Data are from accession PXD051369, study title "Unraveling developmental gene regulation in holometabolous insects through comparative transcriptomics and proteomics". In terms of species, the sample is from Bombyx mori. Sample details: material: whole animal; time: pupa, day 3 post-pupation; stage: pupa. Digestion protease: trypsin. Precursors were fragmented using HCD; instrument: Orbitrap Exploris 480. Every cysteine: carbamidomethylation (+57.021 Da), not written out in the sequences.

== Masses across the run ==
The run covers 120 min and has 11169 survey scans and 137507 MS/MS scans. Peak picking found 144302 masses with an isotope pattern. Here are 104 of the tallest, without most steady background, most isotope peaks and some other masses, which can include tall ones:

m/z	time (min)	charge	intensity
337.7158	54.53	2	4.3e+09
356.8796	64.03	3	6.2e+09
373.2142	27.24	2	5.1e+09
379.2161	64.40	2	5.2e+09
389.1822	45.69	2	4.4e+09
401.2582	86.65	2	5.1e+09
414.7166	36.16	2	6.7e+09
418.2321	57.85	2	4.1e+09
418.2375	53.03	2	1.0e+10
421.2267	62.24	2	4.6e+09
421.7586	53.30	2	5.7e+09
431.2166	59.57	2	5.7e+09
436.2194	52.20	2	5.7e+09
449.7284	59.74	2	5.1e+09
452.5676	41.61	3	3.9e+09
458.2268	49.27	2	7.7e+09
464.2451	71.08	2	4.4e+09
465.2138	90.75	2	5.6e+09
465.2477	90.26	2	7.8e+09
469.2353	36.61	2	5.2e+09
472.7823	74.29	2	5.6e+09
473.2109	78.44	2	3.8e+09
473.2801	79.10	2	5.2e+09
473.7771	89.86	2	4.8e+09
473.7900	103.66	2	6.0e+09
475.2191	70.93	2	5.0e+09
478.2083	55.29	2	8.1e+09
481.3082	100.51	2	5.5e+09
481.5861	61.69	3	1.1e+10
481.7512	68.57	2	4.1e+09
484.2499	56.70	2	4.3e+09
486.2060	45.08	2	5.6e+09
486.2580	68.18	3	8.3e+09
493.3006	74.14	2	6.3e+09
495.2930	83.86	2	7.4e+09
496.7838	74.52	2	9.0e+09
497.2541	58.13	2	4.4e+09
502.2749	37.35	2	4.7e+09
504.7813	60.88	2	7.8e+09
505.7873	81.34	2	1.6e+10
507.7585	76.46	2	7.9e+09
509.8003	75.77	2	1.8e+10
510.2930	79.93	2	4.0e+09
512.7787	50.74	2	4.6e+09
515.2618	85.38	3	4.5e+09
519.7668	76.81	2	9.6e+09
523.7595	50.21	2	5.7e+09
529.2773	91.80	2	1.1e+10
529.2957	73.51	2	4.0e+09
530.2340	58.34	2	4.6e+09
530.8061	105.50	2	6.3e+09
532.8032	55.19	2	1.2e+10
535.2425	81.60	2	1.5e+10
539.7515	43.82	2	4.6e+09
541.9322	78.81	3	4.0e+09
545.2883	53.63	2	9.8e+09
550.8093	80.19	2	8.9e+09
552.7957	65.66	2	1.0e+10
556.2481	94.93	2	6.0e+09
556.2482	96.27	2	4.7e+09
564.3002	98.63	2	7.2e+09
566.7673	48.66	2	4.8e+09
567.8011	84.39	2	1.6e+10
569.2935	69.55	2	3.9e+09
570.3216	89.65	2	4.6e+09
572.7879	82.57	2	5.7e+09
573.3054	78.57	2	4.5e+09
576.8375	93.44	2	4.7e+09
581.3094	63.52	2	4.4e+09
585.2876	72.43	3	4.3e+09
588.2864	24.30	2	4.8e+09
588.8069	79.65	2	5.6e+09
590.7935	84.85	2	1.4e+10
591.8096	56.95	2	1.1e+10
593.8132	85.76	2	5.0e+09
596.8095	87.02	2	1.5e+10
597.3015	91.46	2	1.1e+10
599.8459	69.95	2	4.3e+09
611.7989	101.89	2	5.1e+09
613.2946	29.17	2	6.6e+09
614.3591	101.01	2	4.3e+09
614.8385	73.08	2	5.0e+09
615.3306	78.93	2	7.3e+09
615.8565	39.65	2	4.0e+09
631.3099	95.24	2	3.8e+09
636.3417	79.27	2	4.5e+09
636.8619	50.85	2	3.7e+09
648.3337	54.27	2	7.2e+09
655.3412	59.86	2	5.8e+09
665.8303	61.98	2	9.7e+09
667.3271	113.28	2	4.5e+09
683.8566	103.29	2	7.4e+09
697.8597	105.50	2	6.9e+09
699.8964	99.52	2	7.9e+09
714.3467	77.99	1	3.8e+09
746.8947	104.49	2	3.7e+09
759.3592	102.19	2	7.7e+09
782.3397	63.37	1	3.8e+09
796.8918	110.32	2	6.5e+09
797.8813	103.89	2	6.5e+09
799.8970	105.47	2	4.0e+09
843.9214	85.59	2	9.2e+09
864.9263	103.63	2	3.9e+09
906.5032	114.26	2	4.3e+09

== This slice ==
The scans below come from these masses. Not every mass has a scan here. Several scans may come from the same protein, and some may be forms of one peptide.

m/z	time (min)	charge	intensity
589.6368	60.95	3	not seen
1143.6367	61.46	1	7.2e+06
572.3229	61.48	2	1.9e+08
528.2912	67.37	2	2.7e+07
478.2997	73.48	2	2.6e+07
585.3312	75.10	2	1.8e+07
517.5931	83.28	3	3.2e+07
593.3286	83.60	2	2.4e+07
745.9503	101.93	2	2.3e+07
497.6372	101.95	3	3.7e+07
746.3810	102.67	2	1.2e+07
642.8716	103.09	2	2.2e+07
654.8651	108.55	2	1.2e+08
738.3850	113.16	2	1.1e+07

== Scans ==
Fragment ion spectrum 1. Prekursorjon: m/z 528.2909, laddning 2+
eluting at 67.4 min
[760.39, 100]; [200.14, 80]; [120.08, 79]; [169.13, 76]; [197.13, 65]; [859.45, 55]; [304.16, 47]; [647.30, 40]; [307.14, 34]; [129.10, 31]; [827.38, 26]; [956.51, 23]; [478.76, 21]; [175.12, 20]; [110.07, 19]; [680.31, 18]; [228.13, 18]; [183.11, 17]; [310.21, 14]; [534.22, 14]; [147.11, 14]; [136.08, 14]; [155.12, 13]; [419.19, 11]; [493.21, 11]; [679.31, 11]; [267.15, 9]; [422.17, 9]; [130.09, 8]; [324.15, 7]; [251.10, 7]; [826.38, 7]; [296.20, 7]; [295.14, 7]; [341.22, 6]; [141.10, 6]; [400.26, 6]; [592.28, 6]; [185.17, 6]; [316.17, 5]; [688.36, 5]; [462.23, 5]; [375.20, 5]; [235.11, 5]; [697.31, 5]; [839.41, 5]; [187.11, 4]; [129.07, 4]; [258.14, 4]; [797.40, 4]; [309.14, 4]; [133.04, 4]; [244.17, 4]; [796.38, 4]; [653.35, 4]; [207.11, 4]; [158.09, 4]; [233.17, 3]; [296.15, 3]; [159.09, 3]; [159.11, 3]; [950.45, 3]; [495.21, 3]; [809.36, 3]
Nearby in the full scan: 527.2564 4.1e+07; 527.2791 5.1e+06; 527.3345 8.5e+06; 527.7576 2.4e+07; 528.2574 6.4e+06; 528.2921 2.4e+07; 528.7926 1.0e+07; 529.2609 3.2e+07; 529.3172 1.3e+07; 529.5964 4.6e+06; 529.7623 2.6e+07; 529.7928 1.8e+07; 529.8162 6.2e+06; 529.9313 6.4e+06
Peptide call: VPVLLDDER
Probability: 99%
Source protein: Uncharacterized protein (A0A8R2AMI1)
Annotated peaks: 175.12 = y1 +R, 304.16 = y2 +E, 419.19 = y3 +D, 534.22 = y4 +D, 647.30 = y5 +L, 760.39 = y6 +L, 859.45 = y7 +V, 956.51 = y8 +P, 478.76 = y8²⁺, 197.13 = b2 +VP, 296.20 = b3 +V, 158.09 = y1-NH3, 169.13 = a2, 310.21 = int. PVL, 653.35 = int. PVLLDD
Further peaks fit a co-eluting peptide: NLFSVADCK (2+), giving 147.11 = y1, 228.13 = b2, 307.14 = y2, 375.20 = b3, 422.17 = y3, 493.21 = y4, 592.28 = y5, 679.31 = y6, 826.38 = y7

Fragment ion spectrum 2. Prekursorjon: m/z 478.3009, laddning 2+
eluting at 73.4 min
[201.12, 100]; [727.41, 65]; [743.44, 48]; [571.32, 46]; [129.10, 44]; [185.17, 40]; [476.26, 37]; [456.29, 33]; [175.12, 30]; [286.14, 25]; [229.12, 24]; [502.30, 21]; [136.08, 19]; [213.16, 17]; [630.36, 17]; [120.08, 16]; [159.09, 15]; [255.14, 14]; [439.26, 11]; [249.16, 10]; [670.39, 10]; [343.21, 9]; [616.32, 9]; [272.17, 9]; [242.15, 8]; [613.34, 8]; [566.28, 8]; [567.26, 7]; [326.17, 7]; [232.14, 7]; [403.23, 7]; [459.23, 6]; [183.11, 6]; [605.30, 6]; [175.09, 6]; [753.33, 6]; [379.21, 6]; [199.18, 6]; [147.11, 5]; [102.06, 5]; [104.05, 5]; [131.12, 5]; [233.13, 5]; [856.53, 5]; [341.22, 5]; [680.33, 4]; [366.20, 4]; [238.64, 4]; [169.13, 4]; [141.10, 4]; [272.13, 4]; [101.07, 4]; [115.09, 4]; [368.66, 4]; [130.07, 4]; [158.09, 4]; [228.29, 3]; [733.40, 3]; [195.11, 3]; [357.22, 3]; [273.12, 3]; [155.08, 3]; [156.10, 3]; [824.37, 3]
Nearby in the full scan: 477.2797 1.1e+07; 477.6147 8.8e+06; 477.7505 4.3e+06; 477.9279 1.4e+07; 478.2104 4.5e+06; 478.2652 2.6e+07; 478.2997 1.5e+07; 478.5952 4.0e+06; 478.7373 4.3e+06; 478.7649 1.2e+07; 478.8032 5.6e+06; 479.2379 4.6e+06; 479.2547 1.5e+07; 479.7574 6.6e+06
Peptide call: VILQVIDR
Probability: 99%
Source protein: Uncharacterized protein (A0A8R2AMI1)
Annotated peaks: 175.12 = y1 +R, 403.23 = y3 +ID, 502.30 = y4 +V, 630.36 = y5 +Q, 743.44 = y6 +L, 856.53 = y7 +I, 213.16 = b2 +VI, 158.09 = y1-NH3, 273.12 = y2-NH3, 613.34 = y5-NH3, 185.17 = a2, 341.22 = int. LQV, 101.07 = immonium Q

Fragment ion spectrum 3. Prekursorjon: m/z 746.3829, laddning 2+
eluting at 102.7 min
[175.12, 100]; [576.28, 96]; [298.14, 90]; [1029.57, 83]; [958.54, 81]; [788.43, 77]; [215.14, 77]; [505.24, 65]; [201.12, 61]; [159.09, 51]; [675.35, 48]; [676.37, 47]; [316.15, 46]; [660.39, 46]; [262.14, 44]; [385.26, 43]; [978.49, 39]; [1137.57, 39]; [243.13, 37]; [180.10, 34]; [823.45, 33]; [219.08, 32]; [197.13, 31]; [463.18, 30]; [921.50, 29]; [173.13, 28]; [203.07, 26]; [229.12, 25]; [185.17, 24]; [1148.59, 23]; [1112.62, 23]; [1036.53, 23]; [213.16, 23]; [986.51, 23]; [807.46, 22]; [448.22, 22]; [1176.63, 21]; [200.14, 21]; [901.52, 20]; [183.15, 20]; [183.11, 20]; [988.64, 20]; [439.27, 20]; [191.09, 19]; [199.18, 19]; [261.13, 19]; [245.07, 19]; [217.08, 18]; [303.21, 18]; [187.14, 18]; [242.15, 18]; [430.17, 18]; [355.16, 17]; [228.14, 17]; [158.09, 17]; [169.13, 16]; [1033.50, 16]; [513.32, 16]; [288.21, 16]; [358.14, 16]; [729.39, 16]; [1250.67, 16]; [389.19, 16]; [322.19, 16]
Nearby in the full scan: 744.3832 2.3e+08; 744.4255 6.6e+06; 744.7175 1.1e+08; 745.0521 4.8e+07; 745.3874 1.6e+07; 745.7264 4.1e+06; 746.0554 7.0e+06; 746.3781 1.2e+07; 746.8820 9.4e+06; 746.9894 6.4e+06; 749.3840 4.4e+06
Peptide call: DSLM[Oxidation]AGILVAGWDK
Probability: 99%
Source protein: proteasome endopeptidase complex (101745852, A0A8R2AJY8)
Annotated peaks: 262.14 = y2 +DK, 448.22 = y3 +W, 505.24 = y4 +G, 576.28 = y5 +A, 675.35 = y6 +V, 788.43 = y7 +L, 901.52 = y8 +I, 958.54 = y9 +G, 1029.57 = y10 +A, 1176.63 = y11 +M[Oxidation], 203.07 = b2 +DS, 316.15 = b3 +L, 463.18 = b4 +M[Oxidation], 1112.62 = y11-CH4SO, 298.14 = b3-H2O, 228.14 = int. VAG, 242.15 = int. AGI, 389.19 = int. LM[Oxidation]AG, 430.17 = int. AGWD, 159.09 = immonium W

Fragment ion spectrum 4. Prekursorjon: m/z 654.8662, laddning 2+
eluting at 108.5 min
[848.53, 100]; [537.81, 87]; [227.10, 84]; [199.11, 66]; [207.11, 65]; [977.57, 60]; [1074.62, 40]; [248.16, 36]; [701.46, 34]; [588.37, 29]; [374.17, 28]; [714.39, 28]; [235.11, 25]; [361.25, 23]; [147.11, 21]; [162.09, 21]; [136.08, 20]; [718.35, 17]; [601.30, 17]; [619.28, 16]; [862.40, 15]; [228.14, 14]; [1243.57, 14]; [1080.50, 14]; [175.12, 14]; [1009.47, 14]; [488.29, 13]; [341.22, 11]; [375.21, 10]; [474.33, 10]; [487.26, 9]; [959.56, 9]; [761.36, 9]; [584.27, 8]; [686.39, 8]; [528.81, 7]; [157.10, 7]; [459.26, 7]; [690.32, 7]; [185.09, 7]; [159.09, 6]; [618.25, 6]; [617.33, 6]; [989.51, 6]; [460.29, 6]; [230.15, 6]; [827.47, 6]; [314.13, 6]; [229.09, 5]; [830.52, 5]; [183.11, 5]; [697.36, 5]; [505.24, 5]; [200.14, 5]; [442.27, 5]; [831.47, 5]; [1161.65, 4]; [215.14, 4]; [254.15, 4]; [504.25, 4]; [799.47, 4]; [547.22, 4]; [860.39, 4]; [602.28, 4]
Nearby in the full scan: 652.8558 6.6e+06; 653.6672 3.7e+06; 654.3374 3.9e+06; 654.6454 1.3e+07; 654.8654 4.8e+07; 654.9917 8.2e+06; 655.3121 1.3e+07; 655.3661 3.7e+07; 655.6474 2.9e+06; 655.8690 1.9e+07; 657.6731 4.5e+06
Peptide call: FSPEFINILTK
Probability: 99%
Source protein: EF-hand domain-containing protein (A0A8R2LYK2)
Annotated peaks: 147.11 = y1 +K, 248.16 = y2 +T, 361.25 = y3 +L, 474.33 = y4 +I, 588.37 = y5 +N, 701.46 = y6 +I, 848.53 = y7 +F, 977.57 = y8 +E, 1074.62 = y9 +P, 537.81 = y9²⁺, 1161.65 = y10 +S, 235.11 = b2 +FS, 230.15 = y2-H2O, 830.52 = y7-H2O, 959.56 = y8-H2O, 528.81 = y9-H2O²⁺, 207.11 = a2, 157.10 = int. SP-CO, 185.09 = int. SP, 199.11 = int. PE-CO, 215.14 = int. LT, 227.10 = int. PE, 314.13 = int. SPE, 341.22 = int. INI, 374.17 = int. PEF, 442.27 = int. NILT, 487.26 = int. PEFI, 488.29 = int. FINI, 504.25 = int. EFIN, 601.30 = int. PEFIN, 714.39 = int. PEFINI
Further peaks fit a co-eluting peptide: INGGMFVYAFTAACFHR (3+), giving 175.12 = y1, 228.14 = b2, 619.28 = y4, 690.32 = y5, 761.36 = y6, 862.40 = y7, 1009.47 = y8, 1080.50 = y9, 1243.57 = y10

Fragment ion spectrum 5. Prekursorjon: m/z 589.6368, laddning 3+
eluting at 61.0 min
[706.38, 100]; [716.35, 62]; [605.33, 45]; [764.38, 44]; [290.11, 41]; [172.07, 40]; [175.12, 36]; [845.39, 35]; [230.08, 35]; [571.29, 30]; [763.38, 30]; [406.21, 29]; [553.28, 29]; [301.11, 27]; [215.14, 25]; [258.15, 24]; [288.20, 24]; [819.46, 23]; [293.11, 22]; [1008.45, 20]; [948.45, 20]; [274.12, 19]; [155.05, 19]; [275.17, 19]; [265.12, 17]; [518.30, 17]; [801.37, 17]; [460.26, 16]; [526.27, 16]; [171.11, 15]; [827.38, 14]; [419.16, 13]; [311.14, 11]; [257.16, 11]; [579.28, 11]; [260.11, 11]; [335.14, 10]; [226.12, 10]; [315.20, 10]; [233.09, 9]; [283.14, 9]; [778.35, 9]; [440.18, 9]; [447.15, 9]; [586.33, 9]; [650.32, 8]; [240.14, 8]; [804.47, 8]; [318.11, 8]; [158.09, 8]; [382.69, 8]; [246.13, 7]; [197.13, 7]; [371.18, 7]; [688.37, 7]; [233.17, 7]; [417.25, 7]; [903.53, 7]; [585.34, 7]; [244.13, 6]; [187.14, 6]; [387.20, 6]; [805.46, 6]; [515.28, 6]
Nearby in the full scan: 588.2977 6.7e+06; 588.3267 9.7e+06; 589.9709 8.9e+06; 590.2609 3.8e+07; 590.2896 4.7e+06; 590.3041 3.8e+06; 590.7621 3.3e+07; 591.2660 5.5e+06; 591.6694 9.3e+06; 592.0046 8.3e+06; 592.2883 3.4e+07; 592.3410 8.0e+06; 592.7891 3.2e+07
Peptide call: AVDKDQSGFITSTELR
Probability: 99%
Source protein: EF-hand domain-containing protein (A0A8R2LYK2)
Annotated peaks: 175.12 = y1 +R, 288.20 = y2 +L, 417.25 = y3 +E, 518.30 = y4 +T, 605.33 = y5 +S, 706.38 = y6 +T, 819.46 = y7 +I, 171.11 = b2 +AV, 801.37 = b8, 948.45 = b9 +F, 158.09 = y1-NH3, 688.37 = y6-H2O, 258.15 = a3
Further peaks fit a co-eluting peptide: GNYEYFMQK (2+), giving 172.07 = b2, 275.17 = y2, 335.14 = b3, 406.21 = y3, 553.28 = y4, 716.35 = y5, 845.39 = y6, 1008.45 = y7

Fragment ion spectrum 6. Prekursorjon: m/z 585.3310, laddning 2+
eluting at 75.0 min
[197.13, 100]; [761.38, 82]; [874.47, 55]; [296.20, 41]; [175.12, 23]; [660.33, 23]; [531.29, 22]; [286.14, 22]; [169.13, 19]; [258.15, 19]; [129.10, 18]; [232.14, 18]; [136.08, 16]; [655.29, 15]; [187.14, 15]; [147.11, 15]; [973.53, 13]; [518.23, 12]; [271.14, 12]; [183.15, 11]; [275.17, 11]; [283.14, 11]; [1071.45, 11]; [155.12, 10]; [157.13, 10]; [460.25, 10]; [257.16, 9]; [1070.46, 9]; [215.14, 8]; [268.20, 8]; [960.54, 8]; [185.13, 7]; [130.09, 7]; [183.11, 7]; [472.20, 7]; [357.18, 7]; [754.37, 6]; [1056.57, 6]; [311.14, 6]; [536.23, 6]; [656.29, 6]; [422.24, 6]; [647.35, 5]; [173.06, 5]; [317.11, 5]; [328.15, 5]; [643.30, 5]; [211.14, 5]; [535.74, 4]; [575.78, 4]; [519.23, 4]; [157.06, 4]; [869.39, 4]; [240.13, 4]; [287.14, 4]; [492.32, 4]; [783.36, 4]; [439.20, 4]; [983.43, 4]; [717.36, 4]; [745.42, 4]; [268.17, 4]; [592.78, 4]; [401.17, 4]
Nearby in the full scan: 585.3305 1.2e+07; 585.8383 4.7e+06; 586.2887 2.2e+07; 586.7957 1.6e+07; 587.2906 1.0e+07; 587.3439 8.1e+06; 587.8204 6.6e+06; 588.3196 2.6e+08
Peptide call: [Delta:H(2)C(2)]-LGVITEAGVER
Probability: 75%
Source protein: proteasome endopeptidase complex (101745852, A0A8R2AJY8), if the peptide is right
Annotated peaks: 175.12 = y1 +R, 460.25 = y4 +GVE, 531.29 = y5 +A, 660.33 = y6 +E, 761.38 = y7 +T, 874.47 = y8 +I, 973.53 = y9 +V, 197.13 = b2 +[Delta:H(2)C(2)]-LG, 296.20 = b3 +V, 287.14 = y2-NH3, 492.32 = b5-H2O, 169.13 = a2, 268.20 = a3, 187.14 = int. IT-CO, 215.14 = int. IT, 286.14 = int. GVE, 357.18 = int. EAGV

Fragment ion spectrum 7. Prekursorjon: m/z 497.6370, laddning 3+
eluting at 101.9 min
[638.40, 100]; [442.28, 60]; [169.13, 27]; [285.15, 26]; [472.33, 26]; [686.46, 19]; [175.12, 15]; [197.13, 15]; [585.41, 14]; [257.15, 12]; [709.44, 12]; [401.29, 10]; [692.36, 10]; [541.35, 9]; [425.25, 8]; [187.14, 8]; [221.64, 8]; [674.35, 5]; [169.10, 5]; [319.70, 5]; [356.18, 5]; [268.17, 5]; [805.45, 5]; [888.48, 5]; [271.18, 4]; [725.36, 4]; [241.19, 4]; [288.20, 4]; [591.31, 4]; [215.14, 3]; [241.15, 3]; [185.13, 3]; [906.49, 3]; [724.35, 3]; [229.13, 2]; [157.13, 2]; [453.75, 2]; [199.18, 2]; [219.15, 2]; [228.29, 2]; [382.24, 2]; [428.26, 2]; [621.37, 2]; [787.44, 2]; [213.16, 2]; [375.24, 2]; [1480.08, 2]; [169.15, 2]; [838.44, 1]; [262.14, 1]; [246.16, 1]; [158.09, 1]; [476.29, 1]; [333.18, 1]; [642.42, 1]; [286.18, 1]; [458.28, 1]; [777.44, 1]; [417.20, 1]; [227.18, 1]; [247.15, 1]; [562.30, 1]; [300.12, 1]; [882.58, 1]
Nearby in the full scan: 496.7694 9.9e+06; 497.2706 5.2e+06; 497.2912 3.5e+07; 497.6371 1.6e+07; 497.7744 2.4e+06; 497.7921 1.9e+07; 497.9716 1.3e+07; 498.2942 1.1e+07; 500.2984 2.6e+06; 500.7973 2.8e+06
Peptide call: KFVTDTLTLAILR
Probability: 99%
Source protein: proteasome endopeptidase complex (101745852, A0A8R2AJY8)
Annotated peaks: 175.12 = y1 +R, 288.20 = y2 +L, 401.29 = y3 +I, 472.33 = y4 +A, 585.41 = y5 +L, 686.46 = y6 +T, 375.24 = b3 +KFV, 476.29 = b4 +T, 591.31 = b5 +D, 692.36 = b6 +T, 805.45 = b7 +L, 906.49 = b8 +T, 453.75 = b8²⁺, 158.09 = y1-NH3, 271.18 = y2-NH3, 882.58 = y8-H2O, 458.28 = b4-H2O, 674.35 = b6-H2O, 787.44 = b7-H2O, 888.48 = b8-H2O, 417.20 = int. VTDT

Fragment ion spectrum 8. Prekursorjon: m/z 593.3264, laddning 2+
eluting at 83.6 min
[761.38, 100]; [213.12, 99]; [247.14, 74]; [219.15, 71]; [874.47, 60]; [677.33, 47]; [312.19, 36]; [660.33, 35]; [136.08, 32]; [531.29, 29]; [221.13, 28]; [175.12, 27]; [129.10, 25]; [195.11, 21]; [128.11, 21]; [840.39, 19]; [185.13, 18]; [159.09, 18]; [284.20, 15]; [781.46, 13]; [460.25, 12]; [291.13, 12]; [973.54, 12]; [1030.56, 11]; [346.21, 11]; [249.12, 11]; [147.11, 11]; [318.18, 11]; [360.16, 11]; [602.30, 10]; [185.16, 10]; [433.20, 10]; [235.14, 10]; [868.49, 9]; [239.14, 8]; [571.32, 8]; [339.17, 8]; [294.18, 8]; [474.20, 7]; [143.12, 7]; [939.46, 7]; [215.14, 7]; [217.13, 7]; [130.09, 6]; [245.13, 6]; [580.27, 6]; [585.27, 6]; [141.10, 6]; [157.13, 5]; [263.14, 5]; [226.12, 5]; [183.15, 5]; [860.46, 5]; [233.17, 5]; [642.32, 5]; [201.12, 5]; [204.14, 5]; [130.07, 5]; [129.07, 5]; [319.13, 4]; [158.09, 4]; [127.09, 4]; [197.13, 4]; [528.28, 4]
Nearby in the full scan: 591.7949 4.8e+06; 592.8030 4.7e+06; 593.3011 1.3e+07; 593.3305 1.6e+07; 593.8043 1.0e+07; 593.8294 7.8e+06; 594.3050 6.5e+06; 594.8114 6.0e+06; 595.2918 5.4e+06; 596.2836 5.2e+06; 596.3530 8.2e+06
Peptide call: [Acetyl]-LGVITEAGVER
Probability: 85%
Source protein: proteasome endopeptidase complex (101745852, A0A8R2AJY8)
Annotated peaks: 175.12 = y1 +R, 460.25 = y4 +GVE, 531.29 = y5 +A, 761.38 = y7 +TE, 874.47 = y8 +I, 973.54 = y9 +V, 1030.56 = y10 +G, 213.12 = b2 +[Acetyl]-LG, 312.19 = b3 +V, 158.09 = y1-NH3, 642.32 = y6-H2O, 195.11 = b2-H2O, 294.18 = b3-H2O, 128.11 = a1, 185.13 = a2, 284.20 = a3, 129.07 = int. AG, 197.13 = int. IT-H2O, 215.14 = int. IT

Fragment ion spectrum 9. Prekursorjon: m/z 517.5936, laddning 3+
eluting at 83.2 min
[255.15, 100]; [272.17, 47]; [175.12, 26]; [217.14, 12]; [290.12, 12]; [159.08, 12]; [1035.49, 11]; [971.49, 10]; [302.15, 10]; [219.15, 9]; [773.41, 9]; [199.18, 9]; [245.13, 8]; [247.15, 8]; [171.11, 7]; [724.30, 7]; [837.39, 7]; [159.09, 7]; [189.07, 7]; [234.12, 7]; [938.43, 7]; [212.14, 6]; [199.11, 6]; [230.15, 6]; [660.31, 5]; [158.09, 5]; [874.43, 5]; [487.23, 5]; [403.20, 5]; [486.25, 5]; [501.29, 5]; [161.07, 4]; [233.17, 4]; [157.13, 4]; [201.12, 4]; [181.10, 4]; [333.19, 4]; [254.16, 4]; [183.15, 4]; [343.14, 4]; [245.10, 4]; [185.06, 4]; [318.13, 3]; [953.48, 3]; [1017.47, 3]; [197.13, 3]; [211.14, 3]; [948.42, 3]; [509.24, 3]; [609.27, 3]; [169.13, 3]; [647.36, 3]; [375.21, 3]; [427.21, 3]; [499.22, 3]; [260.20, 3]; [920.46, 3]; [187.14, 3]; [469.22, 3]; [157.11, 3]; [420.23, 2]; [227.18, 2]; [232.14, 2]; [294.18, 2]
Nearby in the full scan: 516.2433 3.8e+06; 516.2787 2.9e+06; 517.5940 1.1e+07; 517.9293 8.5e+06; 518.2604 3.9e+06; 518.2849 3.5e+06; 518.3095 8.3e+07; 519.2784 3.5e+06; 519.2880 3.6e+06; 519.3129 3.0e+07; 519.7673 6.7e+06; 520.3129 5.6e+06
Peptide call: no confident match

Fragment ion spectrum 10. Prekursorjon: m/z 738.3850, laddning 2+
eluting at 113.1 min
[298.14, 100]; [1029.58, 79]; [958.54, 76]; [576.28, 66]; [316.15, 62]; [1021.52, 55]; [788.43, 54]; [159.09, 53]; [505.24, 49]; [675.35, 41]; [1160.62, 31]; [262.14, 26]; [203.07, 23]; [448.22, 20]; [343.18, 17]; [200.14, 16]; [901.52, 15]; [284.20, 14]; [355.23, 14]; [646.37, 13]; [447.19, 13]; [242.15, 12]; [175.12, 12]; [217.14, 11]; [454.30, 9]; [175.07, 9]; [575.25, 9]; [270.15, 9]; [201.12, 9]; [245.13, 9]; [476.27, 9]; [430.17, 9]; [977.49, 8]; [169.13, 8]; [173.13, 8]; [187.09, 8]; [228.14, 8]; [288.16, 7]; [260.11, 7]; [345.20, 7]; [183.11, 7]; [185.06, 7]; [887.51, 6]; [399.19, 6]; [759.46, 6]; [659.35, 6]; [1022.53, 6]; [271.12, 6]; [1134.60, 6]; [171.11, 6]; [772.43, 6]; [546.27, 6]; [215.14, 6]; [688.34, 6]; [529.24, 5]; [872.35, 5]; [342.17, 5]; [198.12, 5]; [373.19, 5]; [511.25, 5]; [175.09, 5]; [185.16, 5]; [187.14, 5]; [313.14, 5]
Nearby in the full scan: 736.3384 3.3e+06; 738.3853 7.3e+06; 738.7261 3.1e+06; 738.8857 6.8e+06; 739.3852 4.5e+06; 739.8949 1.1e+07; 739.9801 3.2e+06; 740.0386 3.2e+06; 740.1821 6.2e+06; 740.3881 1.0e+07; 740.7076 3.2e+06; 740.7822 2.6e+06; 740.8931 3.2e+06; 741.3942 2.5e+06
Against scan 3, the neutral mass is about 16.00 Da lighter. The peaks in common include scan 3's y3, y4, y5, y6, y7, y8, y9 and y10. Shifted by that mass: that scan's b4 to 447.19, y11 to 1160.62.
Peptide call: DSLMAGILVAGWDK
Probability: 99%
Source protein: proteasome endopeptidase complex (101745852, A0A8R2AJY8)
Annotated peaks: 262.14 = y2 +DK, 448.22 = y3 +W, 505.24 = y4 +G, 576.28 = y5 +A, 675.35 = y6 +V, 788.43 = y7 +L, 901.52 = y8 +I, 958.54 = y9 +G, 1029.58 = y10 +A, 1160.62 = y11 +M, 203.07 = b2 +DS, 316.15 = b3 +L, 447.19 = b4 +M, 575.25 = b6 +AG, 688.34 = b7 +I, 185.06 = b2-H2O, 298.14 = b3-H2O, 175.07 = a2, 288.16 = a3, 171.11 = int. GI, 173.13 = int. SL-CO, 183.11 = int. SL-H2O, 201.12 = int. SL, 217.14 = int. LM-CO, 228.14 = int. VAG, 242.15 = int. AGI, 245.13 = int. LM, 260.11 = int. MAG, 284.20 = int. GIL, 355.23 = int. AGIL, 373.19 = int. LMAG, 159.09 = immonium W

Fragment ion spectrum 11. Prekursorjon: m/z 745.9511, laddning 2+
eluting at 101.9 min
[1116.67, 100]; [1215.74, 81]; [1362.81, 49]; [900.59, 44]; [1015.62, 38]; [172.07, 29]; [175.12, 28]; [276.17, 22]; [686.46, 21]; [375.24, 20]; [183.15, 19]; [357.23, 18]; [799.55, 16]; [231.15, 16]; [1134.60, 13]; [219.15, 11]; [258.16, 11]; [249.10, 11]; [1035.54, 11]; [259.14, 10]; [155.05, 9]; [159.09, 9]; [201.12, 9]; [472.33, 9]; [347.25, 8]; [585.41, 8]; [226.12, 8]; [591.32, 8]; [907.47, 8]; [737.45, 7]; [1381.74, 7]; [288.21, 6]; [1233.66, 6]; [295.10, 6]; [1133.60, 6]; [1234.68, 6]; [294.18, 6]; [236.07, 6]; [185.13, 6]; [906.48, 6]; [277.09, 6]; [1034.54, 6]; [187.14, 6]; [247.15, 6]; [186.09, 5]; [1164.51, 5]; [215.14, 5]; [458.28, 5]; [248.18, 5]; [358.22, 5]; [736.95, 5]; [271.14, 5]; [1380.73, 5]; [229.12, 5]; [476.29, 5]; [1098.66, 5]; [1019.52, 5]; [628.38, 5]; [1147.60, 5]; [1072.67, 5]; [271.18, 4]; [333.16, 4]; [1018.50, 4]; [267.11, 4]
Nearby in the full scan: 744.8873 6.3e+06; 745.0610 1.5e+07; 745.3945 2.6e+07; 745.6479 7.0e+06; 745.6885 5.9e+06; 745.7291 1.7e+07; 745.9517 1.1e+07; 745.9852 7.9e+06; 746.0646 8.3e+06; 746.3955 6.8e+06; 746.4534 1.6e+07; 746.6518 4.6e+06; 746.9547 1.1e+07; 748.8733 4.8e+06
The same neutral mass as scan 7, at another charge and at about the same time. Shared peaks include scan 7's b3, b4, b5, y1, y2, y4, y5 and y6.
Peptide call: KFVTDTLTLAILR
Probability: 99%
Source protein: proteasome endopeptidase complex (101745852, A0A8R2AJY8)
Annotated peaks: 175.12 = y1 +R, 288.21 = y2 +L, 472.33 = y4 +AI, 585.41 = y5 +L, 686.46 = y6 +T, 799.55 = y7 +L, 900.59 = y8 +T, 1015.62 = y9 +D, 1116.67 = y10 +T, 1215.74 = y11 +V, 1362.81 = y12 +F, 276.17 = b2 +KF, 375.24 = b3 +V, 476.29 = b4 +T, 591.32 = b5 +D, 271.18 = y2-NH3, 1098.66 = y10-H2O, 258.16 = b2-H2O, 259.14 = b2-NH3, 357.23 = b3-H2O, 458.28 = b4-H2O, 248.18 = a2, 347.25 = a3, 736.95 = precursor-H2O²⁺, 185.13 = int. LA, 187.14 = int. TL-CO, 201.12 = int. VT, 215.14 = int. TL, 219.15 = int. FV-CO, 247.15 = int. FV, 737.45 = precursor-H2O²⁺ isotope
Further peaks fit a co-eluting peptide: GNVEGVLGQFVVQYDVERPK (3+), giving 172.07 = b2, 271.14 = b3, 628.38 = y5, 906.48 = y7, 1034.54 = y8, 1133.60 = y9

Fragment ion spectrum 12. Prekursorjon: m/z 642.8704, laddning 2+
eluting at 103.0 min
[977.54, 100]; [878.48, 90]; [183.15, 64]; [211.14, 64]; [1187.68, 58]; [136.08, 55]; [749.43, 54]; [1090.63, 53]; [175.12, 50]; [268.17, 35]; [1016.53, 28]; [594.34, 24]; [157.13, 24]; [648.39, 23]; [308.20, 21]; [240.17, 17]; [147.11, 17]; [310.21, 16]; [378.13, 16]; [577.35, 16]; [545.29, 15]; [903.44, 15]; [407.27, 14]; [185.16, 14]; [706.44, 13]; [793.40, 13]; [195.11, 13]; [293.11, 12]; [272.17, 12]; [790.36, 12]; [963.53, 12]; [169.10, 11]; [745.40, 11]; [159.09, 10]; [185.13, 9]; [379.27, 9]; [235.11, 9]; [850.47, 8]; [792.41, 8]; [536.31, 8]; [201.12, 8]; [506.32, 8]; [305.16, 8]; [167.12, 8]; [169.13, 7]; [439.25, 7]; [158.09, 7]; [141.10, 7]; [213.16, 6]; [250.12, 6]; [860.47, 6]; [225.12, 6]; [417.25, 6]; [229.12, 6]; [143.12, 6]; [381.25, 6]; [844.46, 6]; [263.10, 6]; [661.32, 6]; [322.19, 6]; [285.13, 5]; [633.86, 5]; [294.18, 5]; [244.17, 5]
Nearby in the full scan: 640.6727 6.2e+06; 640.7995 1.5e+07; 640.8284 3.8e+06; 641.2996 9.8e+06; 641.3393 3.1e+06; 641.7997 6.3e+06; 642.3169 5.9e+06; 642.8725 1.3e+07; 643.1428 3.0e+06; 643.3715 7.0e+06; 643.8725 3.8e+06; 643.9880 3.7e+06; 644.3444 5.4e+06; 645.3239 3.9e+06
Peptide call: PPLVETAAAIFR
Probability: 99%
Source protein: proteasome endopeptidase complex (101745852, A0A8R2AJY8)
Annotated peaks: 175.12 = y1 +R, 322.19 = y2 +F, 506.32 = y4 +AI, 577.35 = y5 +A, 648.39 = y6 +A, 749.43 = y7 +T, 878.48 = y8 +E, 977.54 = y9 +V, 1090.63 = y10 +L, 1187.68 = y11 +P, 594.34 = y11²⁺, 195.11 = b2 +PP, 308.20 = b3 +L, 407.27 = b4 +V, 536.31 = b5 +E, 850.47 = b9, 158.09 = y1-NH3, 305.16 = y2-NH3, 860.47 = y8-H2O, 167.12 = a2, 379.27 = a4, 633.86 = precursor-H2O²⁺, 157.13 = int. AI-CO, 183.15 = int. PL-CO, 185.13 = int. AI, 185.16 = int. LV-CO, 201.12 = int. VE-CO, 211.14 = int. PL, 213.16 = int. LV, 229.12 = int. VE, 310.21 = int. PLV, 439.25 = int. PLVE

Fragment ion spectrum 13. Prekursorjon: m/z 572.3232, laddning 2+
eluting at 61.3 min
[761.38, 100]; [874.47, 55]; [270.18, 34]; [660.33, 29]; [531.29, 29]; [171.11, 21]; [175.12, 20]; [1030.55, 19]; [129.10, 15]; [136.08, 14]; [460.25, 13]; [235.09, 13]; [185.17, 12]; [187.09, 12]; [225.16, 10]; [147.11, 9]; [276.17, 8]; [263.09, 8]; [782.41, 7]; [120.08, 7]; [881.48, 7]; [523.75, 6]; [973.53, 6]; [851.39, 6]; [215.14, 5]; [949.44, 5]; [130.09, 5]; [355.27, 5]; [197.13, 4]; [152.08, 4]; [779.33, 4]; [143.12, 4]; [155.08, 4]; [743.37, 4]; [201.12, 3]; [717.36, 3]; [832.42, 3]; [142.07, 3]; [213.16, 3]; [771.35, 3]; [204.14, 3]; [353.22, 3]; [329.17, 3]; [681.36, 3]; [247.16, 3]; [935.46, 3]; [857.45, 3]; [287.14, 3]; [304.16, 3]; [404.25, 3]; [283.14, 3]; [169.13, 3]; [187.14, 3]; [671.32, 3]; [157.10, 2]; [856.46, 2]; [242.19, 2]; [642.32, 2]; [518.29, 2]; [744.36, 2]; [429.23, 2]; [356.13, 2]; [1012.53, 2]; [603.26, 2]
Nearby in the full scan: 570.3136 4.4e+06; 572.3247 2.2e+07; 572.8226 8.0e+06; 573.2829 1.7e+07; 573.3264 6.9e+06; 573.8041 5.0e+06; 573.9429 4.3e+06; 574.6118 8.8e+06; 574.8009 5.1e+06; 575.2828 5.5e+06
Against scan 8, the neutral mass is about 42.01 Da lighter. Recurring here: scan 8's y1, y4, y5, y7, y8, y9 and y10. Moved by the same mass: scan 8's b2 to 171.11, b3 to 270.18.
Peptide call: LGVITEAGVER
Probability: 99%
Source protein: proteasome endopeptidase complex (101745852, A0A8R2AJY8)
Annotated peaks: 175.12 = y1 +R, 304.16 = y2 +E, 460.25 = y4 +GV, 531.29 = y5 +A, 660.33 = y6 +E, 761.38 = y7 +T, 874.47 = y8 +I, 973.53 = y9 +V, 1030.55 = y10 +G, 171.11 = b2 +LG, 270.18 = b3 +V, 287.14 = y2-NH3, 642.32 = y6-H2O, 743.37 = y7-H2O, 744.36 = y7-NH3, 856.46 = y8-H2O, 143.12 = a2, 242.19 = a3, 129.10 = int. GV-CO, 157.10 = int. GV, 185.17 = int. VI-CO, 187.14 = int. IT-CO, 197.13 = int. IT-H2O, 213.16 = int. VI, 215.14 = int. IT

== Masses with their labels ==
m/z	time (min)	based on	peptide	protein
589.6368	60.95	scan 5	AVDKDQSGFITSTELR	EF-hand domain-containing protein (A0A8R2LYK2)
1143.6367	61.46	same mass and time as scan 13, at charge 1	LGVITEAGVER	proteasome endopeptidase complex (A0A8R2AJY8)
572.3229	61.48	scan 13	LGVITEAGVER	proteasome endopeptidase complex (A0A8R2AJY8)
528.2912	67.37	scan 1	VPVLLDDER	Uncharacterized protein (A0A8R2AMI1)
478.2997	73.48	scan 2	VILQVIDR	Uncharacterized protein (A0A8R2AMI1)
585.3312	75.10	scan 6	[Delta:H(2)C(2)]-LGVITEAGVER (uncertain)	proteasome endopeptidase complex (A0A8R2AJY8), if the peptide is right
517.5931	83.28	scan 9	unlabelled	-
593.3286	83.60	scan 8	[Acetyl]-LGVITEAGVER	proteasome endopeptidase complex (A0A8R2AJY8)
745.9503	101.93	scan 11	KFVTDTLTLAILR	proteasome endopeptidase complex (A0A8R2AJY8)
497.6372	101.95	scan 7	KFVTDTLTLAILR	proteasome endopeptidase complex (A0A8R2AJY8)
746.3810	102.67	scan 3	DSLM[Oxidation]AGILVAGWDK	proteasome endopeptidase complex (A0A8R2AJY8)
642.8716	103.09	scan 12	PPLVETAAAIFR	proteasome endopeptidase complex (A0A8R2AJY8)
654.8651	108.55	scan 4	FSPEFINILTK	EF-hand domain-containing protein (A0A8R2LYK2)
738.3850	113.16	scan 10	DSLMAGILVAGWDK	proteasome endopeptidase complex (A0A8R2AJY8)

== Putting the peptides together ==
- Scans 1 and 2: 2 peptides of Uncharacterized protein (A0A8R2AMI1). These scans cover residues 165-173 and 300-307 of its 318 residues.
- Scans 3, 7, 8, 10, 11, 12 and 13: 4 peptides of proteasome endopeptidase complex (101745852, A0A8R2AJY8). These scans cover residues 98-109, 117-130, 179-191 and 201-211 of its 225 residues. Scan 6 may belong here too.
- Scans 4 and 5: 2 peptides of EF-hand domain-containing protein (A0A8R2LYK2). These scans cover residues 47-62 and 139-149 of its 204 residues.